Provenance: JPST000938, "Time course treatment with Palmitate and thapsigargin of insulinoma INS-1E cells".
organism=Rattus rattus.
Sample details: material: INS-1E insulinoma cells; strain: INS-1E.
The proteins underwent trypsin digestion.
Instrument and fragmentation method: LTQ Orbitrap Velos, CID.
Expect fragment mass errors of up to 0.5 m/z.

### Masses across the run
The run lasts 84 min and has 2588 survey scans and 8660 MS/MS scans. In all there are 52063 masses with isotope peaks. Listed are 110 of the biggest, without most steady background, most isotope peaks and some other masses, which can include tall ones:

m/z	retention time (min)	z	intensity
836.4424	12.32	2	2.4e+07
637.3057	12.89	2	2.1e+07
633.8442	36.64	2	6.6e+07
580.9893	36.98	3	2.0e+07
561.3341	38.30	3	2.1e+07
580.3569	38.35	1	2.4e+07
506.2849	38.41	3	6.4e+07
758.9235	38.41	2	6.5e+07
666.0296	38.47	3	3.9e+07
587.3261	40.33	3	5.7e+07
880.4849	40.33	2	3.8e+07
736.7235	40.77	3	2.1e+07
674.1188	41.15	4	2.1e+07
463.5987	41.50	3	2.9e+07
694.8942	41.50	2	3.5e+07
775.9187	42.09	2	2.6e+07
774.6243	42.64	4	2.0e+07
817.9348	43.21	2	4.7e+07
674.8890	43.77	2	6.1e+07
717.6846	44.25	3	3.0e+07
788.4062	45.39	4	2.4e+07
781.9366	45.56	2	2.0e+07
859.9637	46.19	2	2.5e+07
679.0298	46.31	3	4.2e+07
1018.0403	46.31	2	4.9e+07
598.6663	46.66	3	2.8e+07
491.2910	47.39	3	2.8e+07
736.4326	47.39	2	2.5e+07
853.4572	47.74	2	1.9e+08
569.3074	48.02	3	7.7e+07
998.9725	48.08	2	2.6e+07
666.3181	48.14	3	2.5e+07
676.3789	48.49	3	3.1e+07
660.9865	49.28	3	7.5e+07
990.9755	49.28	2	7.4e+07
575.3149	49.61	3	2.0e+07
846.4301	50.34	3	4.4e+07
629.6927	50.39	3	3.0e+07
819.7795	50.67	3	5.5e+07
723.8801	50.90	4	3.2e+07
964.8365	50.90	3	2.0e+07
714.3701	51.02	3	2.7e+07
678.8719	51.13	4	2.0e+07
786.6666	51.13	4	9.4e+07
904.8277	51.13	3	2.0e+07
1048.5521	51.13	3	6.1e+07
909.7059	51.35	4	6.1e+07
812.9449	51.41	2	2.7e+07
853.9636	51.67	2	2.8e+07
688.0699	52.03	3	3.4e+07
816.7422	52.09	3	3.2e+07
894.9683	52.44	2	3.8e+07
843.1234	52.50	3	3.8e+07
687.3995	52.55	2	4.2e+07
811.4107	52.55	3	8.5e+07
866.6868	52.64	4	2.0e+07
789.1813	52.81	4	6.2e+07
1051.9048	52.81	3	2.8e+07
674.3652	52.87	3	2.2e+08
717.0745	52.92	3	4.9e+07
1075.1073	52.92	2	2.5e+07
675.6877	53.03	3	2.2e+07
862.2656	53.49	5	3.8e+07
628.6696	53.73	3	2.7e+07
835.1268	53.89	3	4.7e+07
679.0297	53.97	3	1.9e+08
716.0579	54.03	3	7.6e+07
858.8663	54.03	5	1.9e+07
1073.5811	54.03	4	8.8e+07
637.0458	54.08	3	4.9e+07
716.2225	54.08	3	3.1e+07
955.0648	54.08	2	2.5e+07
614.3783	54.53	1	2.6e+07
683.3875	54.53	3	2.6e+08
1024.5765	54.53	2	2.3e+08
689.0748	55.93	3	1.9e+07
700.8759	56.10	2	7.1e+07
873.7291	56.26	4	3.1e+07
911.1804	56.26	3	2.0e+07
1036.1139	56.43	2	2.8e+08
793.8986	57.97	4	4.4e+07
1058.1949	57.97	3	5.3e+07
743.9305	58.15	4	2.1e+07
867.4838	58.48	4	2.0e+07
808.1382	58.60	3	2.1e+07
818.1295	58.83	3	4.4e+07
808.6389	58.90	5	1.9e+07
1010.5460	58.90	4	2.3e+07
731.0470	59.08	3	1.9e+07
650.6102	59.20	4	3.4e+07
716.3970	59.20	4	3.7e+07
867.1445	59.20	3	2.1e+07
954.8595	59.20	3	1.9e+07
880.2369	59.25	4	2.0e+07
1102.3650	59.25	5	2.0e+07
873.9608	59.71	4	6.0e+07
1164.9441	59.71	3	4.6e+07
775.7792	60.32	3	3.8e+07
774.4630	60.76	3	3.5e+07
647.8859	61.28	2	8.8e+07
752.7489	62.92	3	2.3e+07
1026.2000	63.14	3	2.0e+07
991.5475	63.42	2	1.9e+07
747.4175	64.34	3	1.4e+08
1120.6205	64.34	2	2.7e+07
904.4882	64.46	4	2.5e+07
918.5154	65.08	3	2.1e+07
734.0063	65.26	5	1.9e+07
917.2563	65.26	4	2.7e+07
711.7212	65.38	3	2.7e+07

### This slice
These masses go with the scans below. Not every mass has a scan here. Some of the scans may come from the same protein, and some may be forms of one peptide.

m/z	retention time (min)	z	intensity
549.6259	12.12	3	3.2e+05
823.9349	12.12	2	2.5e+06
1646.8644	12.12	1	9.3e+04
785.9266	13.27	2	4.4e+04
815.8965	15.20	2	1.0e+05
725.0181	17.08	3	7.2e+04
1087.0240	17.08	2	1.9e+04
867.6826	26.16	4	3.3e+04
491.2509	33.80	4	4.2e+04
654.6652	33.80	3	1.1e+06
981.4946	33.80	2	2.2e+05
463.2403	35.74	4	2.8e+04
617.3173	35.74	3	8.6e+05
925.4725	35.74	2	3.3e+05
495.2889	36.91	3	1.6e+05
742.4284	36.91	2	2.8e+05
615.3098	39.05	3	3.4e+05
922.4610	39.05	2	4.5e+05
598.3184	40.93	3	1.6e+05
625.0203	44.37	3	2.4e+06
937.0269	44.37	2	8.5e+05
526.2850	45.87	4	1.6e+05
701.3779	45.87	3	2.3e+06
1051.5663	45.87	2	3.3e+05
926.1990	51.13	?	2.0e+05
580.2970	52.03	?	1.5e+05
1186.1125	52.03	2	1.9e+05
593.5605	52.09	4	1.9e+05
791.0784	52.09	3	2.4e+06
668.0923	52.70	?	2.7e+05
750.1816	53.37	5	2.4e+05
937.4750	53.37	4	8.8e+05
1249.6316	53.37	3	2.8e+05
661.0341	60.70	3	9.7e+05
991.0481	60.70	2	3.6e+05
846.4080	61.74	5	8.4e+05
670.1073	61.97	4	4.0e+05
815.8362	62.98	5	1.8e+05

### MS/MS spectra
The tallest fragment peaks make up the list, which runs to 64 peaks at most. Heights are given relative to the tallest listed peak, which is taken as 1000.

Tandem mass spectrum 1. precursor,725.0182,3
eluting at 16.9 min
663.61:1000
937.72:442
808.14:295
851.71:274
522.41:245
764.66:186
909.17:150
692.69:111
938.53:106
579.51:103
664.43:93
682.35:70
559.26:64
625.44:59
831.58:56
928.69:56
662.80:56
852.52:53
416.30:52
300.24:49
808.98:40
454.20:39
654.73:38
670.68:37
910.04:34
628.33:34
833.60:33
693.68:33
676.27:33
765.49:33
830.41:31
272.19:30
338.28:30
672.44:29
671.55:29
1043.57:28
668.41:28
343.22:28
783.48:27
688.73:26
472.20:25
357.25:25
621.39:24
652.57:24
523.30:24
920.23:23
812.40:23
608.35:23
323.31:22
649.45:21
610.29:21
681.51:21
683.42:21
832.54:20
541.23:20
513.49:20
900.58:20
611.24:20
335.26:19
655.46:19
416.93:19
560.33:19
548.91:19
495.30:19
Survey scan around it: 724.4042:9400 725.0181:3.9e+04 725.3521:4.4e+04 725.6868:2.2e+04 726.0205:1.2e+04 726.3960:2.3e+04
Interpretation: [Acetyl]-SGLGDSSSDPANPDSHK[iTRAQ8plex]R (almost certain, 99%)
Source protein: Nuclear receptor coactivator (Ncoa1, A0A8I6GLM3, Rattus norvegicus)
Fragment annotation:
ion	m/z
a3	272.19
b3	300.24
b4	357.25
b5-H2O	454.20
b5	472.20
y6++	522.41
b6	559.26
b6 M+1	560.33
y7++	579.51
b7-H2O	628.33
y9++	663.61
y11++	764.66
y12++	808.14
y4	831.58
y4 M+1	832.54
y13++	851.71
y14++	909.17
y15++	937.72
y6	1043.57

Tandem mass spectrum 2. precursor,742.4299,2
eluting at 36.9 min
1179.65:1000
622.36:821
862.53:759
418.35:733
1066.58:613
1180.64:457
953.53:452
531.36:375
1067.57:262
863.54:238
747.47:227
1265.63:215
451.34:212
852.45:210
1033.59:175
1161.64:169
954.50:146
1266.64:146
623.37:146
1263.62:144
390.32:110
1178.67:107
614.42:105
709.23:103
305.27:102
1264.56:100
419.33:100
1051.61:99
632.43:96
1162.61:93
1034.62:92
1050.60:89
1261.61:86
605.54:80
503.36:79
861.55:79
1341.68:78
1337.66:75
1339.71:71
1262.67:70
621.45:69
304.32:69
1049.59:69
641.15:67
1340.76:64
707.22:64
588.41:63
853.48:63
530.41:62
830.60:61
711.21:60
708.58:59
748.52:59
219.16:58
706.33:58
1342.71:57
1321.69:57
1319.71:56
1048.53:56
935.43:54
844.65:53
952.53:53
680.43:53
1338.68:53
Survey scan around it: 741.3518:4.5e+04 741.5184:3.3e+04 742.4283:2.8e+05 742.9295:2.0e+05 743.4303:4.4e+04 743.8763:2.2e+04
Interpretation: [iTRAQ8plex]-LLTDDGNK[iTRAQ8plex] (almost certain, 99%)
Source protein: 26S proteasome non-ATPase regulatory subunit 2 (Psmd2, Q4FZT9, Rattus norvegicus)
Fragment annotation:
ion	m/z
a1	390.32
b1	418.35
b1 M+1	419.33
y1	451.34
a2	503.36
b2	531.36
b3-H2O	614.42
y3	622.36
y3 M+1	623.37
b3	632.43
b4	747.47
b4 M+1	748.52
y5	852.45
y5 M+1	853.48
b5	862.53
b5 M+1	863.54
y6-H2O	935.43
y6	953.53
y6 M+1	954.50
b7	1033.59
b7 M+1	1034.62
y7-H2O	1048.53
y7-NH3	1049.59
y7	1066.58
y7 M+1	1067.57

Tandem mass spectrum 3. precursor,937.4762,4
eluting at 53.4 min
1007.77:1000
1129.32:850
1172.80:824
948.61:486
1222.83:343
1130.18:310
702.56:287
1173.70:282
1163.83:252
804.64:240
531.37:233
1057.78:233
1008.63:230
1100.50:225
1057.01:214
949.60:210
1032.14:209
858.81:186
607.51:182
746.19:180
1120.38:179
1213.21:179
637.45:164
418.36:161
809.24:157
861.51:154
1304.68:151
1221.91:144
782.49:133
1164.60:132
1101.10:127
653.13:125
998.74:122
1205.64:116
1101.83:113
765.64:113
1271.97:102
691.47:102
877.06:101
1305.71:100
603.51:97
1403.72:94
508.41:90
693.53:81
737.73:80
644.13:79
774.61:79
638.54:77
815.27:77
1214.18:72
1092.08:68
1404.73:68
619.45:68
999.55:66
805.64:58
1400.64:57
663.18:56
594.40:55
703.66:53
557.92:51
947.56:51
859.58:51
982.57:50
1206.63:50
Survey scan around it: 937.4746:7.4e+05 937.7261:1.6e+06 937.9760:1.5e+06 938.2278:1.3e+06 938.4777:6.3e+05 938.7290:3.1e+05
Interpretation: [iTRAQ8plex]-LIC[Carbamidomethyl]LGSPC[Carbamidomethyl]VVSGSVC[Carbamidomethyl]TDAELSEDRTVEGK[iTRAQ8plex] (almost certain, 99%)
Source protein: Family with sequence similarity 135, member A (Fam135a, A0A8I5ZQV8, Rattus norvegicus)
Fragment annotation:
ion	m/z
b1	418.36
y2	508.41
b2	531.37
b8++	603.51
y3	637.45
y3 M+1	638.54
y9++	663.18
b3	691.47
b10++	702.56
b12++	774.61
b4	804.64
b4 M+1	805.64
y20+++	815.27
b5	861.51
y13++	877.06
b15++	947.56
b6	948.61
b6 M+1	949.60
y15++	1007.77
y16++	1057.01
y17++	1100.50
y18++	1129.32
y19++	1172.80
b8	1205.64
b8 M+1	1206.63
y20-H2O++	1213.21
y21++	1271.97
b9	1304.68
b9 M+1	1305.71
b10	1403.72
b10 M+1	1404.73

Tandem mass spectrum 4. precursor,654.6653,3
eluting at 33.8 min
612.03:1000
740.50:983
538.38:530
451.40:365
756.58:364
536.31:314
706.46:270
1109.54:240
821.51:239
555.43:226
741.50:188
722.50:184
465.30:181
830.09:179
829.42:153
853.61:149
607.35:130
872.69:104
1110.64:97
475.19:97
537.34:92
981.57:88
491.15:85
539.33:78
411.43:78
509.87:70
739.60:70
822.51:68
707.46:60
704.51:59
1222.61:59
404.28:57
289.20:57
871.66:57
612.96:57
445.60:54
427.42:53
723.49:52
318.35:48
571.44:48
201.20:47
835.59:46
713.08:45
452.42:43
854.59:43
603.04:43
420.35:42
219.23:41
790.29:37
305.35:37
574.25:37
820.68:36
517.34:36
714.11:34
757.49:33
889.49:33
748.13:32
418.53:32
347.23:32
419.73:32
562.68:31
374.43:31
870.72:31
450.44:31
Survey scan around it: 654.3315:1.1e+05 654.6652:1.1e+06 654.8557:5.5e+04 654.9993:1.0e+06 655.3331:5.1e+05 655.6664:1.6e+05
Interpretation: [iTRAQ8plex]-C[Carbamidomethyl]AVADC[Carbamidomethyl]QLSDSK[iTRAQ8plex] (almost certain, 99%)
Source protein: Family with sequence similarity 135, member A (Fam135a, A0A8I5ZQV8, Rattus norvegicus)
Fragment annotation:
ion	m/z
y5++	427.42
y1	451.40
y1 M+1	452.42
b1	465.30
b6++ or y6++	491.15
b2	536.31
b2 M+1	537.34
y2	538.38
y2 M+1	539.33
b7++	555.43
y7++	571.44
a3	607.35
b8++	612.03
b4	706.46
b4 M+1	707.46
b10++	713.08
y4-H2O	722.50
y4	740.50
y4 M+1	741.50
b11++	756.58
b5	821.51
b5 M+1	822.51
y5-H2O	835.59
y5	853.61
y5 M+1	854.59
y6 or b6	981.57
b7	1109.54
b7 M+1	1110.64
b8	1222.61

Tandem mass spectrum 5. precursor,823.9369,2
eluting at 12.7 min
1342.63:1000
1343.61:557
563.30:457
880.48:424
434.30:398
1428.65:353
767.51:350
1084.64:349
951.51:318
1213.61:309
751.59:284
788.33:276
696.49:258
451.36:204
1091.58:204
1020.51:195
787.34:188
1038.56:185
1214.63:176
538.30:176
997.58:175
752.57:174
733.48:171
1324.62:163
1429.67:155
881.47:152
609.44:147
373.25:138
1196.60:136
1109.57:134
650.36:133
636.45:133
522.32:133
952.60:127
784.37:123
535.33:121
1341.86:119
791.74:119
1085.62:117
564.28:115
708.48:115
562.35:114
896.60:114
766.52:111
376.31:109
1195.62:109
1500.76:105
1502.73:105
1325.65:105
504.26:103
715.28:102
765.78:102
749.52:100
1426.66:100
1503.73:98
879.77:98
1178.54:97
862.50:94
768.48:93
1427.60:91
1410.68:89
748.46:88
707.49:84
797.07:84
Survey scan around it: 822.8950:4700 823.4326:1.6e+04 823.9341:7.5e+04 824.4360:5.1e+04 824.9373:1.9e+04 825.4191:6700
Interpretation: [iTRAQ8plex]-EESTEASASK[iTRAQ8plex] (almost certain, 99%)
Source protein: Histocompatibility 13 (Predicted), isoform CRA_d (Hm13, A6KHP9, Rattus norvegicus)
Fragment annotation:
ion	m/z
b1	434.30
y1	451.36
a2	535.33
y2	538.30
b2	563.30
b2 M+1	564.28
y3	609.44
b3	650.36
y4	696.49
b4-H2O	733.48
y5-H2O	749.52
y5	767.51
y5 M+1	768.48
b5-H2O	862.50
b5	880.48
b5 M+1	881.47
y6	896.60
b6	951.51
b6 M+1	952.60
y7	997.58
b7-H2O	1020.51
b7	1038.56
y8	1084.64
y8 M+1	1085.62
b8-H2O	1091.58
b8	1109.57
b9-H2O	1178.54
y9-H2O	1195.62
b9	1196.60
y9	1213.61
y9 M+1	1214.63

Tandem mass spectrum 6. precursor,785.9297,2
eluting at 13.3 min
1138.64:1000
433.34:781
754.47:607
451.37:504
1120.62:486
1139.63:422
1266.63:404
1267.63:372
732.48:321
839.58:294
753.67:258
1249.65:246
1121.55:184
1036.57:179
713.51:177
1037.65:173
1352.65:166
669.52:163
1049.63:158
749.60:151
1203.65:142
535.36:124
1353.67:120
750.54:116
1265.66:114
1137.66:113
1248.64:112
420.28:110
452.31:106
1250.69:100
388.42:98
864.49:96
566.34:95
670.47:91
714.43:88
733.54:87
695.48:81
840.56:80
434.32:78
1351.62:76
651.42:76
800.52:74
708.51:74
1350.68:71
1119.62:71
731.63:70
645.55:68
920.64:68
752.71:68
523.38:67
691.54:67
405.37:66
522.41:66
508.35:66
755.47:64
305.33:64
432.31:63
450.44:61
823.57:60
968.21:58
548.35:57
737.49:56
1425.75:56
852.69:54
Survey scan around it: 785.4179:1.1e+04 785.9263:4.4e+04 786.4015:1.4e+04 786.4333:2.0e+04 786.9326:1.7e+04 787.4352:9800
Interpretation: [iTRAQ8plex]-QPSDSSVDK[iTRAQ8plex] (almost certain, 98%)
Source protein: Huntingtin (Htt, G3V9P7, Rattus norvegicus)
Fragment annotation:
ion	m/z
a1	405.37
y5++	420.28
b1	433.34
y1	451.37
y1 M+1	452.31
y2-H2O	548.35
y2	566.34
b4	732.48
b4 M+1	733.54
y5	839.58
y5 M+1	840.56
b8	1120.62
b8 M+1	1121.55
y8	1138.64
y8 M+1	1139.63

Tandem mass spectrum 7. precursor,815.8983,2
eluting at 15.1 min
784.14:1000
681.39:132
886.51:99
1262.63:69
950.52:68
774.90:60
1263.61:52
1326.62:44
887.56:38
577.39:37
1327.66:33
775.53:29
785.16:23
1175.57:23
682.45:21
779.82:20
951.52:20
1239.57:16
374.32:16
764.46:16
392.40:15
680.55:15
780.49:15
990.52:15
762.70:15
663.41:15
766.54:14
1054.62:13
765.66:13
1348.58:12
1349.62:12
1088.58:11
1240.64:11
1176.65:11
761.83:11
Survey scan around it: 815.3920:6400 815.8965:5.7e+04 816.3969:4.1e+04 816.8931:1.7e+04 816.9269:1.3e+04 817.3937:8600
Interpretation: [iTRAQ8plex]-SSSDM[Oxidation]PETITSR (highly likely, 90%)
Source protein: Histocompatibility 13 (Predicted), isoform CRA_d (Hm13, A6KHP9, Rattus norvegicus)
Fragment annotation:
ion	m/z
y5	577.39
b4-H2O	663.41
b4	681.39
b4 M+1	682.45
y8	950.52
y8 M+1	951.52

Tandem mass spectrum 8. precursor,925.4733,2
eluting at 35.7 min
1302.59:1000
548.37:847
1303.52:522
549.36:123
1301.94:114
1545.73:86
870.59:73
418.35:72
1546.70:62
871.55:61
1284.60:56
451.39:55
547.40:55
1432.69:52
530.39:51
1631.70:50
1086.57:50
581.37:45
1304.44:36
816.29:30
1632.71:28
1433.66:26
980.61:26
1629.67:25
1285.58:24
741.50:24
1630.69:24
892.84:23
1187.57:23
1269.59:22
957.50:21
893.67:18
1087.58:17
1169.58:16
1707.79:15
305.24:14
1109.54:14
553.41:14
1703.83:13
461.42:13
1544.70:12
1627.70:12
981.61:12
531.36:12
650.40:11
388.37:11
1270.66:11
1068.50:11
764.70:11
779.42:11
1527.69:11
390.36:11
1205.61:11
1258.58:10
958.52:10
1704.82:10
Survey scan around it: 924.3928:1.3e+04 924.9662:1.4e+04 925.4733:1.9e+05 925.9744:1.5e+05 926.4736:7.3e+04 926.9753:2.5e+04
Interpretation: [iTRAQ8plex]-LYC[Carbamidomethyl]ESETDPK[iTRAQ8plex] (almost certain, 99%)
Source protein: Isoleucine--tRNA ligase, mitochondrial (Iars2, A0A0G2K261, Rattus norvegicus)
Fragment annotation:
ion	m/z
a1	390.36
b1	418.35
y1	451.39
y2-H2O	530.39
y2	548.37
y2 M+1	549.36
a2	553.41
b2	581.37
b3	741.50
b4	870.59
b5	957.50
b5 M+1	958.52
y6	980.61
y6 M+1	981.61
b6-H2O	1068.50
b6	1086.57
b6 M+1	1087.58
b7-H2O	1169.58
b7	1187.57
y8	1269.59
y8 M+1	1270.66
b8-H2O	1284.60
b8-H2O M+1	1285.58
b8	1302.59
b8 M+1	1303.52
y9	1432.69
y9 M+1	1433.66

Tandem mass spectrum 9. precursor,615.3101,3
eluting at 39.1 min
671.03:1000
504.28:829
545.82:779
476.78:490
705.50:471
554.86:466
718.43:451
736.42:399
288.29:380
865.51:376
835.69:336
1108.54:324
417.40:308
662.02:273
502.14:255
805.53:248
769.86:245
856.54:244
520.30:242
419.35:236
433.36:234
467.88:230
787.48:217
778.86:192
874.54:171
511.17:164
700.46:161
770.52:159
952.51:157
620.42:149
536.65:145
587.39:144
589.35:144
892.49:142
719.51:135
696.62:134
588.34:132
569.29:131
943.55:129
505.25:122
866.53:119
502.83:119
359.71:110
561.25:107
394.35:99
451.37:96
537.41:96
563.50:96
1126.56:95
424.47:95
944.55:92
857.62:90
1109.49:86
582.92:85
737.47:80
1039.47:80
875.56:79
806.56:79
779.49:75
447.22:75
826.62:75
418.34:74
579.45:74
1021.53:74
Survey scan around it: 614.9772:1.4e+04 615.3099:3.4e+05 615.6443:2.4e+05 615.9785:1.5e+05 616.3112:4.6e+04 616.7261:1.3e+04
Interpretation: [iTRAQ8plex]-NTSEESSSLTSELR (almost certain, 99%)
Source protein: Bromodomain adjacent to zinc finger domain protein 2B (Baz2b, A0A0G2K175, Rattus norvegicus)
Fragment annotation:
ion	m/z
y2	288.29
y3	417.40
y3 M+1	418.34
b1	419.35
y8++	447.22
y4	504.28
y4 M+1	505.25
b2 or b7++	520.30
y10++	554.86
a3	579.45
y5-H2O	587.39
b3-H2O	589.35
b9++	620.42
b10-H2O++	662.02
b10++	671.03
y6-H2O	700.46
b11-H2O++	705.50
y6	718.43
y6 M+1	719.51
b4	736.42
b4 M+1	737.47
b12++	778.86
y7-H2O	787.48
y7	805.53
y7 M+1	806.56
b13-H2O++	826.62
b13++	835.69
b5	865.51
b5 M+1	866.53
y8-H2O	874.54
y8-H2O M+1	875.56
y8	892.49
b6	952.51
b7-H2O	1021.53
b7	1039.47
y10	1108.54
y10 M+1	1109.49
b8	1126.56

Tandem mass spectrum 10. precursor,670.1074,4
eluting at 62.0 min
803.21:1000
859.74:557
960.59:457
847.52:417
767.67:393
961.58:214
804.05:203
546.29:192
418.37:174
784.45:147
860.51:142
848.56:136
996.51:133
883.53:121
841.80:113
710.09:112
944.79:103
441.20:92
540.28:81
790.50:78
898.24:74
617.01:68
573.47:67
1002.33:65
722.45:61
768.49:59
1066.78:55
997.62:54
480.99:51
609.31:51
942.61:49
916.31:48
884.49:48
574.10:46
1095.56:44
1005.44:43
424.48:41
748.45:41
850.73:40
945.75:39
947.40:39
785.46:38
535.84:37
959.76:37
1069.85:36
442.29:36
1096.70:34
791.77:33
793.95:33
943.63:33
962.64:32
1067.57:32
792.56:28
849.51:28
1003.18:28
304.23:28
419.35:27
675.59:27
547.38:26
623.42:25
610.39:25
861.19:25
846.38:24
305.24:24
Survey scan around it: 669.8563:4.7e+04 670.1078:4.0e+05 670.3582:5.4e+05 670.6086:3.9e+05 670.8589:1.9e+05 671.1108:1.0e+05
Interpretation: [iTRAQ8plex]-LQEDGLLADVSHVIVDEVHER (almost certain, 99%)
Source protein: ATP-dependent RNA helicase DHX29 (Dhx29, D3ZHW0, Rattus norvegicus)
Fragment annotation:
ion	m/z
y2	304.23
b1	418.37
b1 M+1	419.35
y3	441.20
y4	540.28
b2	546.29
b2 M+1	547.38
y10++	617.01
b3	675.59
y12++	710.09
y13++	767.67
y6	784.45
y6 M+1	785.46
b4	790.50
y14++	803.21
b13++	841.80
b5	847.52
b5 M+1	848.56
y15++	859.74
y7	883.53
y7 M+1	884.49
b14++	898.24
b6-H2O	942.61
y17++	944.79
b6	960.59
b6 M+1	961.58
y8	996.51
y8 M+1	997.62
y19++	1066.78
y9	1095.56
y9 M+1	1096.70

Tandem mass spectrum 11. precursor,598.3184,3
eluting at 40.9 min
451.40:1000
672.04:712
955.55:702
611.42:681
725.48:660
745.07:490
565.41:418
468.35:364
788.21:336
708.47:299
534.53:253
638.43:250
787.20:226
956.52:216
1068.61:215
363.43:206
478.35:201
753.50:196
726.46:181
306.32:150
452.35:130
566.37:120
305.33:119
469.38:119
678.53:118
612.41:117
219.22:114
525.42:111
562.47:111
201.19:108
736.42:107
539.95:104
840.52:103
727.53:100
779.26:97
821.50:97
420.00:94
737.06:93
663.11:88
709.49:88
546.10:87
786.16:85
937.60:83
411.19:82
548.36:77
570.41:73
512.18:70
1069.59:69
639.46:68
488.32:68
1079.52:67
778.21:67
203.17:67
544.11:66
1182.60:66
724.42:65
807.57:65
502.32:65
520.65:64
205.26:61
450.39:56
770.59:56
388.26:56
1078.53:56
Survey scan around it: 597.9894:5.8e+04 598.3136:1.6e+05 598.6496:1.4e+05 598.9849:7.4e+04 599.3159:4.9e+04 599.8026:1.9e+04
Interpretation: [iTRAQ8plex]-YGLDSDLNC[Carbamidomethyl]K[iTRAQ8plex] (almost certain, 99%)
Source protein: Alpha-2 antiplasmin (Serpinf1, Q68G45, Rattus norvegicus)
Fragment annotation:
ion	m/z
y2++	306.32
y3++	363.43
y4++	420.00
y1	451.40
y1 M+1	452.35
b1	468.35
b1 M+1	469.38
b6++	478.35
b2	525.42
y2	611.42
y2 M+1	612.41
b3	638.43
b3 M+1	639.46
b9-H2O++ or y9++	663.11
b9++	672.04
y3-NH3	708.47
y3-NH3 M+1	709.49
y3	725.48
y3 M+1	726.46
b4	753.50
y4-NH3	821.50
b5	840.52
b6	955.55
b6 M+1	956.52
b7	1068.61
b7 M+1	1069.59
b8	1182.60

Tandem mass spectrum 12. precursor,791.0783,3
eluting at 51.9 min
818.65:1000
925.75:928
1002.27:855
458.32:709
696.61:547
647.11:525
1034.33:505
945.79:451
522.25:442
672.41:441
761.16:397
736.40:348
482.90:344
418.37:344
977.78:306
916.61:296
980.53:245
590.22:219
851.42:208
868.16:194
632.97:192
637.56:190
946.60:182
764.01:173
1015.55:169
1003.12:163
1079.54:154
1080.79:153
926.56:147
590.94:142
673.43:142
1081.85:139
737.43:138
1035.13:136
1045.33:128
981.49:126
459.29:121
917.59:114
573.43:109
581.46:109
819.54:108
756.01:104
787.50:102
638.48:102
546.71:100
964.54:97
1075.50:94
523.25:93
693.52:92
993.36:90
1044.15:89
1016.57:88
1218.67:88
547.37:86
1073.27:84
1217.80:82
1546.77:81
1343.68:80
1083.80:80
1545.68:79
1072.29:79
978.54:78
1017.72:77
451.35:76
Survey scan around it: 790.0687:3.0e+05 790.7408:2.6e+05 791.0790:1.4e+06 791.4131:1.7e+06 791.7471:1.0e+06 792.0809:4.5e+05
Interpretation: [iTRAQ8plex]-IFQRDQSLVEDVDTM[Oxidation]VR (almost certain, 99%)
Source protein: Putative phospholipase B-like 2 (Plbd2, Q4QQW8, Rattus norvegicus)
Fragment annotation:
ion	m/z
b1	418.37
b5++	482.90
y4	522.25
y4 M+1	523.25
b8++	647.11
b3	693.52
b9++	696.61
y6	736.40
y6 M+1	737.43
b10++	761.16
b11++	818.65
y7	851.42
b12++	868.16
b13-H2O++	916.61
b13++	925.75
b5	964.54
y16++	977.78
y8	980.53
y8 M+1	981.49
y9	1079.54

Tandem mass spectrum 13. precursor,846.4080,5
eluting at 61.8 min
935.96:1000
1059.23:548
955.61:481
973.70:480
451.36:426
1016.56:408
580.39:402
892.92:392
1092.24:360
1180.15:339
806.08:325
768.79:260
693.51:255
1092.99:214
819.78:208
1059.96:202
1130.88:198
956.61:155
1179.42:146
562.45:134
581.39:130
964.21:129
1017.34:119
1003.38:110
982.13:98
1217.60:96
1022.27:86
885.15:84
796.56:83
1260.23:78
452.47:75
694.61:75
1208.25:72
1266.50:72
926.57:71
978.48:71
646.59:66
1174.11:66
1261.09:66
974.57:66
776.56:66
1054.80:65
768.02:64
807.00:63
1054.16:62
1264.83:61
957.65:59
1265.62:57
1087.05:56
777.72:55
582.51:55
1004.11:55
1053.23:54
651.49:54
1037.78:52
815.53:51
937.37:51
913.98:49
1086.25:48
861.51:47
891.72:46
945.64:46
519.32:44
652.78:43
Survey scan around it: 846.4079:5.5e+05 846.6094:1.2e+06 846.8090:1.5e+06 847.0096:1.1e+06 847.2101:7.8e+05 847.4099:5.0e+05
Interpretation: [iTRAQ8plex]-EIVPYNM[Dioxidation]AHNAEHEAC[Carbamidomethyl]DLLMEIEQVDM[Oxidation]LEK[iTRAQ8plex] (less likely, 20%) or [iTRAQ8plex]-EIVPYNMAHNAEHEAC[Carbamidomethyl]DLLM[Dioxidation]EIEQVDM[Oxidation]LEK[iTRAQ8plex] (less likely, 15%)
Positional isomers that this scan does not fully resolve.
Source protein: 26S proteasome non-ATPase regulatory subunit 2 (Psmd2, Q4FZT9, Rattus norvegicus), if the peptide is right
Fragment annotation for the first candidate:
ion	m/z
y1	451.36
y1 M+1	452.47
a2	519.32
y2-H2O	562.45
y2	580.39
y2 M+1	581.39
b3	646.59
y3	693.51
y3 M+1	694.61
y19+++	885.15
y5	955.61
y5 M+1	956.61
b23+++	1016.56
b15++	1022.27
y6	1054.80
b24+++	1059.23
b25+++	1092.24
b27+++	1179.42

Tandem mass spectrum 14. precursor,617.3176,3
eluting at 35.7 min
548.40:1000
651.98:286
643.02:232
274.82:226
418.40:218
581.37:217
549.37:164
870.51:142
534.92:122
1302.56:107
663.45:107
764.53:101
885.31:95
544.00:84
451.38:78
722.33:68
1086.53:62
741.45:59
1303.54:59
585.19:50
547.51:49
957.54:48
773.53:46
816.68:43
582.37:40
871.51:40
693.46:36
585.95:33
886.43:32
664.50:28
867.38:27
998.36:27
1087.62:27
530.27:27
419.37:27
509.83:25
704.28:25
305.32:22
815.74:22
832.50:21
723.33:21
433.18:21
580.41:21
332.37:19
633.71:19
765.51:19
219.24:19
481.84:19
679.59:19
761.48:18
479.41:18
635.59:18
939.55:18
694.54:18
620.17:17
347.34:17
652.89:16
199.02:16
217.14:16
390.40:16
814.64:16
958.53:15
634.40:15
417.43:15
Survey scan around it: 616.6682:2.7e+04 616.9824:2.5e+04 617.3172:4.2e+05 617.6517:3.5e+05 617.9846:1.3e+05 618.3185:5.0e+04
The same neutral mass as scan 8, in a different charge state and at about the same time. The peaks in common include that scan's b2, b3, b4, b5, b6, b8, y1 and y2.
Interpretation: [iTRAQ8plex]-LYC[Carbamidomethyl]ESETDPK[iTRAQ8plex] (almost certain, 99%)
Source protein: Isoleucine--tRNA ligase, mitochondrial (Iars2, A0A0G2K261, Rattus norvegicus)
Fragment annotation:
ion	m/z
y2++	274.82
b1	418.40
b1 M+1	419.37
y1	451.38
b6-H2O++	534.92
b6++	544.00
y2	548.40
y2 M+1	549.37
b2	581.37
b2 M+1	582.37
b8-H2O++	643.02
b8++	651.98
y3	663.45
y3 M+1	664.50
b3	741.45
y4	764.53
y4 M+1	765.51
b4	870.51
b4 M+1	871.51
b5	957.54
b5 M+1	958.53
b6	1086.53
b6 M+1	1087.62
b8	1302.56
b8 M+1	1303.54

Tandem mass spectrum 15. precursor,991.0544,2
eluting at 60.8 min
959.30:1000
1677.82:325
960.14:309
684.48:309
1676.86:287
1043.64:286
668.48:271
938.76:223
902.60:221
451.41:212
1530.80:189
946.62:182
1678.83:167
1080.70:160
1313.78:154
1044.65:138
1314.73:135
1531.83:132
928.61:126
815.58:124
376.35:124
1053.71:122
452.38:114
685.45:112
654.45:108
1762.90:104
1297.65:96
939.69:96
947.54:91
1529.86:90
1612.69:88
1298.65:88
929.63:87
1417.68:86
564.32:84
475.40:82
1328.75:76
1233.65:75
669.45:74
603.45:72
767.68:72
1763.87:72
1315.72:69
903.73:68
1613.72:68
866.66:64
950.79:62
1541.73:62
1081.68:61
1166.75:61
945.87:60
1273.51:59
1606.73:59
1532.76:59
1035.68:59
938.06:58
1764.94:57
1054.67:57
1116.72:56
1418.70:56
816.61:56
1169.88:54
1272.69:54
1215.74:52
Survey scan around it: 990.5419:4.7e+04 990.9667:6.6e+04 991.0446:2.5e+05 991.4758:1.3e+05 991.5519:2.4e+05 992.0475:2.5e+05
Interpretation: [iTRAQ8plex]-FTDFIDTC[Carbamidomethyl]LIK[iTRAQ8plex] (highly likely, 90%)
Source protein: Misshapen-like kinase 1 (Mink1, F1LP90, Rattus norvegicus)
Fragment annotation:
ion	m/z
y1	451.41
b1	452.38
b3	668.48
b3 M+1	669.45
b4	815.58
b4 M+1	816.61
b5	928.61
b5 M+1	929.63
y5	938.76
y5 M+1	939.69
y6-H2O	1035.68
b6	1043.64
b6 M+1	1044.65
y6	1053.71
y6 M+1	1054.67
a7	1116.72
y7	1166.75
y8	1313.78
y8 M+1	1314.73
b9	1417.68
b9 M+1	1418.70
y10	1529.86
b10	1530.80
b10 M+1	1531.83

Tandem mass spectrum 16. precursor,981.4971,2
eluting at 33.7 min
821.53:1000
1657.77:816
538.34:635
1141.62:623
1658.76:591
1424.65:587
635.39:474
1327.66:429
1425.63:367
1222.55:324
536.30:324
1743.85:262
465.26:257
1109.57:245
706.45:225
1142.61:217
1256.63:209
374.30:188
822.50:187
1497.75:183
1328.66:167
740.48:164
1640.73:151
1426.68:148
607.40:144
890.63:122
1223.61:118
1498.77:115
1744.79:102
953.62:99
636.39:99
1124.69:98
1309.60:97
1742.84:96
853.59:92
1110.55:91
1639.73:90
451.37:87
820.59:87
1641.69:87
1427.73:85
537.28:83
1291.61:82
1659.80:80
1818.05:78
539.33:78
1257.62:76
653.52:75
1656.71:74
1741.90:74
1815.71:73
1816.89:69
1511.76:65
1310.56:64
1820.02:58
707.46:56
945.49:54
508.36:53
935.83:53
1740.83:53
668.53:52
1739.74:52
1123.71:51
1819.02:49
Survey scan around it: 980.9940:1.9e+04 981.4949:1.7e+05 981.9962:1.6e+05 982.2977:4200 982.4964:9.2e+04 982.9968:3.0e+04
Same neutral mass as scan 4, in a different charge state and at about the same time. The peaks in common include that scan's b4, b5, b7, b8, y1, y2, y4 and y5.
Interpretation: [iTRAQ8plex]-C[Carbamidomethyl]AVADC[Carbamidomethyl]QLSDSK[iTRAQ8plex] (almost certain, 99%)
Source protein: Family with sequence similarity 135, member A (Fam135a, A0A8I5ZQV8, Rattus norvegicus)
Fragment annotation:
ion	m/z
y1	451.37
b1	465.26
a2	508.36
b2	536.30
b2 M+1	537.28
y2	538.34
y2 M+1	539.33
a3	607.40
b3	635.39
y3	653.52
b4	706.45
b4 M+1	707.46
y4	740.48
b5	821.53
b5 M+1	822.50
y5	853.59
b7	1109.57
b7 M+1	1110.55
y7-H2O	1123.71
y7	1141.62
y7 M+1	1142.61
b8	1222.55
b8 M+1	1223.61
y8	1256.63
y8 M+1	1257.62
b9-H2O	1291.61
b9	1309.60
y9	1327.66
y9 M+1	1328.66
b10	1424.65
b10 M+1	1425.63
y10	1426.68
y10 M+1	1427.73
y11	1497.75
y11 M+1	1498.77
b11	1511.76

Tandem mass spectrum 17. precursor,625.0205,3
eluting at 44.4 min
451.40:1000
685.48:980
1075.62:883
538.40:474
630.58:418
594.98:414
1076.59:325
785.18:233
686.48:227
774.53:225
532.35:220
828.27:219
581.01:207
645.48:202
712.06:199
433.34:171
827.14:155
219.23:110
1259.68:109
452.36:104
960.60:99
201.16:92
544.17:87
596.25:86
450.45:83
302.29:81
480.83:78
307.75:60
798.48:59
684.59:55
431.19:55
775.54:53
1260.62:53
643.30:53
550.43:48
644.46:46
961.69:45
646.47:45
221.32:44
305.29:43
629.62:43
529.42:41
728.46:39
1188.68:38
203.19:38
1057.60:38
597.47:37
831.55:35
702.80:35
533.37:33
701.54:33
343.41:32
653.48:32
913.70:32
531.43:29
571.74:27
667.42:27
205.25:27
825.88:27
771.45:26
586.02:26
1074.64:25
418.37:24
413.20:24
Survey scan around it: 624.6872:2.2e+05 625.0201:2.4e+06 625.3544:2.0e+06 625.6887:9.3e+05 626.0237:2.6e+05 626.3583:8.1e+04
Interpretation: [iTRAQ8plex]-QVLEGEDIAYK[iTRAQ8plex] (almost certain, 99%)
Source protein: Lamin B2 (Lmnb2, A0A8I5ZMS1, Rattus norvegicus)
Fragment annotation:
ion	m/z
y2++	307.75
y3++	343.41
b1	433.34
y1	451.40
y1 M+1	452.36
b6++	480.83
b7-H2O++	529.42
b2	532.35
b2 M+1	533.37
b7++	538.40
y7++	550.43
b8-H2O++	586.02
b8++	594.98
b9++	630.58
b3	645.48
b3 M+1	646.47
y3-H2O	667.42
y3	685.48
y3 M+1	686.48
b10++ or y10-H2O++	712.06
b4	774.53
b4 M+1	775.54
y4	798.48
b5	831.55
y5	913.70
b6	960.60
b6 M+1	961.69
b7-H2O	1057.60
b7	1075.62
b7 M+1	1076.59
b8	1188.68
b9	1259.68
b9 M+1	1260.62

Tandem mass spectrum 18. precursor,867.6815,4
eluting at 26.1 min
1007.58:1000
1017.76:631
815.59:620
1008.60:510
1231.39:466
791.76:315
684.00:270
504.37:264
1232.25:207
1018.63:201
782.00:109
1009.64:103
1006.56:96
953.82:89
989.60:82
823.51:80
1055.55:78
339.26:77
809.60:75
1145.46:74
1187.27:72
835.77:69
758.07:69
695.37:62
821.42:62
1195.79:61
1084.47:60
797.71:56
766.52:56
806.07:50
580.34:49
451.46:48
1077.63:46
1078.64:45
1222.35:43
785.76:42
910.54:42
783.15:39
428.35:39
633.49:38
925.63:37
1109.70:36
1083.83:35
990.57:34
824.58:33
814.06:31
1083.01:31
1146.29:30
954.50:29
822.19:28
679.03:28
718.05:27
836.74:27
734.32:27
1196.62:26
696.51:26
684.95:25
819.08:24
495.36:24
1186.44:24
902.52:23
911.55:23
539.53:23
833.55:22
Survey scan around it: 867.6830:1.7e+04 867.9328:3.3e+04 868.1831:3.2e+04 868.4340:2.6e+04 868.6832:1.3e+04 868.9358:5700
Interpretation: [Acetyl]-M[Oxidation]EEGGRDK[iTRAQ8plex]TPVQSQQPSATAPSGADEK[iTRAQ8plex] (almost certain, 99%)
Source protein: 26S proteasome non-ATPase regulatory subunit 2 (Psmd2, Q4FZT9, Rattus norvegicus)
Fragment annotation:
ion	m/z
y1	451.46
y7++	504.37
y2	580.34
b9++	684.00
y3	695.37
y3 M+1	696.51
y4	766.52
y13++ or b11++	782.00
y5	823.51
y5 M+1	824.58
b7	833.55
y6	910.54
y6 M+1	911.55
y16++ or b14++	953.82
y7-H2O	989.60
b26+++	1006.56
y7	1007.58
y7 M+1	1008.60
b15++	1017.76
b17++	1109.70
b19++	1195.79
b20++	1231.39

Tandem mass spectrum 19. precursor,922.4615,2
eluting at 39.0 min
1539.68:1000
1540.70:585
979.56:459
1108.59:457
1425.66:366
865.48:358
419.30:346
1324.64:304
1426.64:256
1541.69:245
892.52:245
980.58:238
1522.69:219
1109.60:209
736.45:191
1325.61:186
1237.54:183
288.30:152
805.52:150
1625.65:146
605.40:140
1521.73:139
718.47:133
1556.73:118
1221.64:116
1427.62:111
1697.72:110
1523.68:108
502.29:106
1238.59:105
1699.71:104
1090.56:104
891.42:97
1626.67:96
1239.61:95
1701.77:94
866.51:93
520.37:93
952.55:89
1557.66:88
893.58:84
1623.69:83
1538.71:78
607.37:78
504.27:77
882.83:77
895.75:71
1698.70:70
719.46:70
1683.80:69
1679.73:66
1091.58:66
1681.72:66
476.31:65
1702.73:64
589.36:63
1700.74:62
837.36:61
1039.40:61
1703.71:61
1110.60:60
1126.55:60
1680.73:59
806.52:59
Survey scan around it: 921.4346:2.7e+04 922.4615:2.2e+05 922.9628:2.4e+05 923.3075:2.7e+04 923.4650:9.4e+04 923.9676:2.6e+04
Same neutral mass as scan 9, in a different charge state and at about the same time. The peaks in common include scan 9's b7, b8, y2, y4, y6, y7, y8 and y10.
Interpretation: [iTRAQ8plex]-NTSEESSSLTSELR (almost certain, 99%)
Source protein: Bromodomain adjacent to zinc finger domain protein 2B (Baz2b, A0A0G2K175, Rattus norvegicus)
Fragment annotation:
ion	m/z
y2	288.30
b1	419.30
b2-H2O	502.29
y4	504.27
b2	520.37
b3-H2O	589.36
y5	605.40
b3	607.37
y6	718.47
b4	736.45
y7	805.52
y7 M+1	806.52
a5	837.36
b5	865.48
b5 M+1	866.51
y8	892.52
y8 M+1	893.58
b6	952.55
y9	979.56
y9 M+1	980.58
b7	1039.40
y10-H2O	1090.56
y10	1108.59
y10 M+1	1109.60
b8	1126.55
b9-H2O	1221.64
y11	1237.54
y11 M+1	1238.59
y12	1324.64
y12 M+1	1325.61
y13	1425.66
y13 M+1	1426.64
b12-H2O	1538.71
b12-NH3	1539.68
b12-NH3 M+1	1540.70
b12	1556.73
b12 M+1	1557.66

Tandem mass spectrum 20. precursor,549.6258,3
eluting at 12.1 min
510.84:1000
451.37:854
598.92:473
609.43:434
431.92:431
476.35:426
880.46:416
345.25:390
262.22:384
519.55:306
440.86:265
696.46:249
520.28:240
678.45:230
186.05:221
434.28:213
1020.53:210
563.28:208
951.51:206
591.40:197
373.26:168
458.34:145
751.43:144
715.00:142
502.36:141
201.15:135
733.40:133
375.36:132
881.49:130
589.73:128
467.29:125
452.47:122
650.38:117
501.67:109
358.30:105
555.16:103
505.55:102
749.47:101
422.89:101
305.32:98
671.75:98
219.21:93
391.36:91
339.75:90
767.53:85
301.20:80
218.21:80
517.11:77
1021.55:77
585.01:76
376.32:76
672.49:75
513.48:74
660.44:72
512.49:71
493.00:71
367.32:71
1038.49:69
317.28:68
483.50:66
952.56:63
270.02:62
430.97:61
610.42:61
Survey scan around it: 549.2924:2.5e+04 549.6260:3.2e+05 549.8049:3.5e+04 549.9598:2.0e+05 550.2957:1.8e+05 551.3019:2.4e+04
The same neutral mass as scan 5, at another charge. Shared peaks include that scan's b3, b5, b6, b7, y1, y3, y4 and y5.
Interpretation: [iTRAQ8plex]-EESTEASASK[iTRAQ8plex] (almost certain, 99%)
Source protein: Histocompatibility 13 (Predicted), isoform CRA_d (Hm13, A6KHP9, Rattus norvegicus)
Fragment annotation:
ion	m/z
y2++	270.02
y3++	305.32
y5-H2O++	375.36
b5-H2O++	431.92
b1	434.28
b5++	440.86
y1	451.37
y1 M+1	452.47
b6-H2O++	467.29
b6++	476.35
b7-H2O++	510.84
b7++	519.55
b2	563.28
y3-H2O	591.40
b9++	598.92
y3	609.43
y3 M+1	610.42
b3	650.38
y4-H2O	678.45
y4	696.46
b4-H2O	733.40
y5-H2O	749.47
b4	751.43
y5	767.53
b5	880.46
b5 M+1	881.49
b6	951.51
b6 M+1	952.56
b7-H2O	1020.53
b7-H2O M+1	1021.55
b7	1038.49

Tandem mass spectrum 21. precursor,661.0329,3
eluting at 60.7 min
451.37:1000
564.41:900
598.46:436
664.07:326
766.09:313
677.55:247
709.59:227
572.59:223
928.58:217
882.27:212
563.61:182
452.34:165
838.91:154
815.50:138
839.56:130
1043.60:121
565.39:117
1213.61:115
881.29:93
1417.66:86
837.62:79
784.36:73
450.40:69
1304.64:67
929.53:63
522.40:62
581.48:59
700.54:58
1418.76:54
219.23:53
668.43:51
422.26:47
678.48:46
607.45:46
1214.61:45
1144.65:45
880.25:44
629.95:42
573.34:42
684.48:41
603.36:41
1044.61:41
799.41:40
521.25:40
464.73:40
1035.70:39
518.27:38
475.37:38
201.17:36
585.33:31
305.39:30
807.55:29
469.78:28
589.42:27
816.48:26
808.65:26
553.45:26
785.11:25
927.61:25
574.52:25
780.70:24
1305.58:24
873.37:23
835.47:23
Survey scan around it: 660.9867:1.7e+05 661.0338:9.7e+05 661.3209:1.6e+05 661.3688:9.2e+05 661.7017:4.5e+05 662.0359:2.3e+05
The same neutral mass as scan 15, at another charge and at about the same time. The peaks in common include scan 15's b3, b4, b5, b6, b9 and y1.
Interpretation: [iTRAQ8plex]-FTDFIDTC[Carbamidomethyl]LIK[iTRAQ8plex] (almost certain, 99%)
Source protein: Misshapen-like kinase 1 (Mink1, F1LP90, Rattus norvegicus)
Fragment annotation:
ion	m/z
y1	451.37
b5++	464.73
y5++	469.78
b6++	522.40
b2	553.45
y2	564.41
y2 M+1	565.39
b7++	572.59
b3	668.43
y3	677.55
y3 M+1	678.48
b9-H2O++	700.54
b9++	709.59
b10++	766.09
b4	815.50
b4 M+1	816.48
y4	837.62
b5	928.58
b5 M+1	929.53
b6	1043.60
b6 M+1	1044.61
b7	1144.65
b8	1304.64
b8 M+1	1305.58
b9	1417.66
b9 M+1	1418.76

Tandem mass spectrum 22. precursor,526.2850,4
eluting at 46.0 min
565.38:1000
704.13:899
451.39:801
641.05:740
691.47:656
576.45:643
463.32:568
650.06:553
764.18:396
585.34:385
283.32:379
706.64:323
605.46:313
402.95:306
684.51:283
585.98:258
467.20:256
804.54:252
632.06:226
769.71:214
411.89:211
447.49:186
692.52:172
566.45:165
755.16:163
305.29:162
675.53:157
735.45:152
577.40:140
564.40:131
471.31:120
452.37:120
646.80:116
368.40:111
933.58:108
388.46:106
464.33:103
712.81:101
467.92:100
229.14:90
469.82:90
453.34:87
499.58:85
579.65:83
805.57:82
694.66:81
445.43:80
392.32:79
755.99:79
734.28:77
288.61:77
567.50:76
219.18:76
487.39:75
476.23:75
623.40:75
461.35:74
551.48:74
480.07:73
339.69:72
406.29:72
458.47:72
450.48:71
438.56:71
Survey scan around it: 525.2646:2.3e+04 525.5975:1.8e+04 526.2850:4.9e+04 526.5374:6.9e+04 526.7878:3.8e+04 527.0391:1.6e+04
Interpretation: [iTRAQ8plex]-SAIDLEEM[Oxidation]ASGLNK[iTRAQ8plex] (almost certain, 99%)
Source protein: Signal recognition particle subunit SRP54 (Srp54, Q6AYB5, Rattus norvegicus)
Fragment annotation:
ion	m/z
y2++	283.32
y3++	339.69
y4++	368.40
b1	392.32
y5++	411.89
y6++	447.49
y1	451.39
y1 M+1	452.37
b2	463.32
b2 M+1	464.33
y2	565.38
y2 M+1	566.45
b3	576.45
b3 M+1	577.40
y8++	585.34
b8++	605.46
b9-H2O++	632.06
b9++	641.05
y9++	650.06
b10-H2O++	675.53
b10++	684.51
b4	691.47
b4 M+1	692.52
b11-H2O++	704.13
y10++	706.64
b11++	712.81
y4	735.45
y11++	764.18
b12++	769.71
b5	804.54
b6	933.58

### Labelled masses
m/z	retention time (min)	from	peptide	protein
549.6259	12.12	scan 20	[iTRAQ8plex]-EESTEASASK[iTRAQ8plex]	Hm13
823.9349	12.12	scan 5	[iTRAQ8plex]-EESTEASASK[iTRAQ8plex]	Hm13
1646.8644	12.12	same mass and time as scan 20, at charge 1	[iTRAQ8plex]-EESTEASASK[iTRAQ8plex]	Hm13
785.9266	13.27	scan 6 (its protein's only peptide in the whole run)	[iTRAQ8plex]-QPSDSSVDK[iTRAQ8plex]	Htt (rests on one peptide)
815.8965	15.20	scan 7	[iTRAQ8plex]-SSSDM[Oxidation]PETITSR	Hm13
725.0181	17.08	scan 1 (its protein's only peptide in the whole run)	[Acetyl]-SGLGDSSSDPANPDSHK[iTRAQ8plex]R	Ncoa1 (rests on one peptide)
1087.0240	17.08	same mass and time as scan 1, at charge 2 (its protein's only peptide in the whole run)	[Acetyl]-SGLGDSSSDPANPDSHK[iTRAQ8plex]R	Ncoa1 (rests on one peptide)
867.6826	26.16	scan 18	[Acetyl]-M[Oxidation]EEGGRDK[iTRAQ8plex]TPVQSQQPSATAPSGADEK[iTRAQ8plex]	Psmd2
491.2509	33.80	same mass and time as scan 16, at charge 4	[iTRAQ8plex]-C[Carbamidomethyl]AVADC[Carbamidomethyl]QLSDSK[iTRAQ8plex]	Fam135a
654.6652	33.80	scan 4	[iTRAQ8plex]-C[Carbamidomethyl]AVADC[Carbamidomethyl]QLSDSK[iTRAQ8plex]	Fam135a
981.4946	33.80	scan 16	[iTRAQ8plex]-C[Carbamidomethyl]AVADC[Carbamidomethyl]QLSDSK[iTRAQ8plex]	Fam135a
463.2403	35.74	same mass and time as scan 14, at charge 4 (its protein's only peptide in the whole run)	[iTRAQ8plex]-LYC[Carbamidomethyl]ESETDPK[iTRAQ8plex]	Iars2 (rests on one peptide)
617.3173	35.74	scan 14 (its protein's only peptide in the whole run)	[iTRAQ8plex]-LYC[Carbamidomethyl]ESETDPK[iTRAQ8plex]	Iars2 (rests on one peptide)
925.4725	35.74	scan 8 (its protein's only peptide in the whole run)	[iTRAQ8plex]-LYC[Carbamidomethyl]ESETDPK[iTRAQ8plex]	Iars2 (rests on one peptide)
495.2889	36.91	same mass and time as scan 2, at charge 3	[iTRAQ8plex]-LLTDDGNK[iTRAQ8plex]	Psmd2
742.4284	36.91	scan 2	[iTRAQ8plex]-LLTDDGNK[iTRAQ8plex]	Psmd2
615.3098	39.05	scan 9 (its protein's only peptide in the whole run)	[iTRAQ8plex]-NTSEESSSLTSELR	Baz2b (rests on one peptide)
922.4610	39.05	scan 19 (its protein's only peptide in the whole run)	[iTRAQ8plex]-NTSEESSSLTSELR	Baz2b (rests on one peptide)
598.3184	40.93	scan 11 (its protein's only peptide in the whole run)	[iTRAQ8plex]-YGLDSDLNC[Carbamidomethyl]K[iTRAQ8plex]	Serpinf1 (rests on one peptide)
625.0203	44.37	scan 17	[iTRAQ8plex]-QVLEGEDIAYK[iTRAQ8plex]	Lmnb2
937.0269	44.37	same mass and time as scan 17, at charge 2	[iTRAQ8plex]-QVLEGEDIAYK[iTRAQ8plex]	Lmnb2
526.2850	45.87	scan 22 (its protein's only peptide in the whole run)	[iTRAQ8plex]-SAIDLEEM[Oxidation]ASGLNK[iTRAQ8plex]	Srp54 (rests on one peptide)
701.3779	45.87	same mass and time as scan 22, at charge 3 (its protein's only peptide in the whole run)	[iTRAQ8plex]-SAIDLEEM[Oxidation]ASGLNK[iTRAQ8plex]	Srp54 (rests on one peptide)
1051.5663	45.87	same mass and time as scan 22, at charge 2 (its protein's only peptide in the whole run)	[iTRAQ8plex]-SAIDLEEM[Oxidation]ASGLNK[iTRAQ8plex]	Srp54 (rests on one peptide)
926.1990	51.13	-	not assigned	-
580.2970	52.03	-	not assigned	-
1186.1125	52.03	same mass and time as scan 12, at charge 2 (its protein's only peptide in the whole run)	[iTRAQ8plex]-IFQRDQSLVEDVDTM[Oxidation]VR	Plbd2 (rests on one peptide)
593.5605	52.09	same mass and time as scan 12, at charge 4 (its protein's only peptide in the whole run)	[iTRAQ8plex]-IFQRDQSLVEDVDTM[Oxidation]VR	Plbd2 (rests on one peptide)
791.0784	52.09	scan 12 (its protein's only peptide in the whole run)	[iTRAQ8plex]-IFQRDQSLVEDVDTM[Oxidation]VR	Plbd2 (rests on one peptide)
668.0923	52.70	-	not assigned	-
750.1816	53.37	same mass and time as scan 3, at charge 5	[iTRAQ8plex]-LIC[Carbamidomethyl]LGSPC[Carbamidomethyl]VVSGSVC[Carbamidomethyl]TDAELSEDRTVEGK[iTRAQ8plex]	Fam135a
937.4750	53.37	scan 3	[iTRAQ8plex]-LIC[Carbamidomethyl]LGSPC[Carbamidomethyl]VVSGSVC[Carbamidomethyl]TDAELSEDRTVEGK[iTRAQ8plex]	Fam135a
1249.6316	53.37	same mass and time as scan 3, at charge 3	[iTRAQ8plex]-LIC[Carbamidomethyl]LGSPC[Carbamidomethyl]VVSGSVC[Carbamidomethyl]TDAELSEDRTVEGK[iTRAQ8plex]	Fam135a
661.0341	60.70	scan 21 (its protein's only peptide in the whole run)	[iTRAQ8plex]-FTDFIDTC[Carbamidomethyl]LIK[iTRAQ8plex]	Mink1 (rests on one peptide)
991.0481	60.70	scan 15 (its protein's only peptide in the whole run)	[iTRAQ8plex]-FTDFIDTC[Carbamidomethyl]LIK[iTRAQ8plex]	Mink1 (rests on one peptide)
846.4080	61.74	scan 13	[iTRAQ8plex]-EIVPYNM[Dioxidation]AHNAEHEAC[Carbamidomethyl]DLLMEIEQVDM[Oxidation]LEK[iTRAQ8plex] (only a guess)	Psmd2, if the peptide is right
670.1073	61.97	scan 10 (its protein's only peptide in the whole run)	[iTRAQ8plex]-LQEDGLLADVSHVIVDEVHER	Dhx29 (rests on one peptide)
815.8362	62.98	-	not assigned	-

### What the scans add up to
- Scans 2 and 18: 2 peptides of 26S proteasome non-ATPase regulatory subunit 2 (Psmd2, Q4FZT9, Rattus norvegicus). These scans cover residues 1-27 and 390-397 of its 908 residues. Scan 13 may belong here too.
- Scans 3, 4 and 16: 2 peptides of Family with sequence similarity 135, member A (Fam135a, A0A8I5ZQV8, Rattus norvegicus). These scans cover residues 885-896 and 999-1027 of its 1540 residues.
- Scans 5, 7 and 20: 2 peptides of Histocompatibility 13 (Predicted), isoform CRA_d (Hm13, A6KHP9, Rattus norvegicus). These scans cover residues 62-73 and 362-371 of its 378 residues.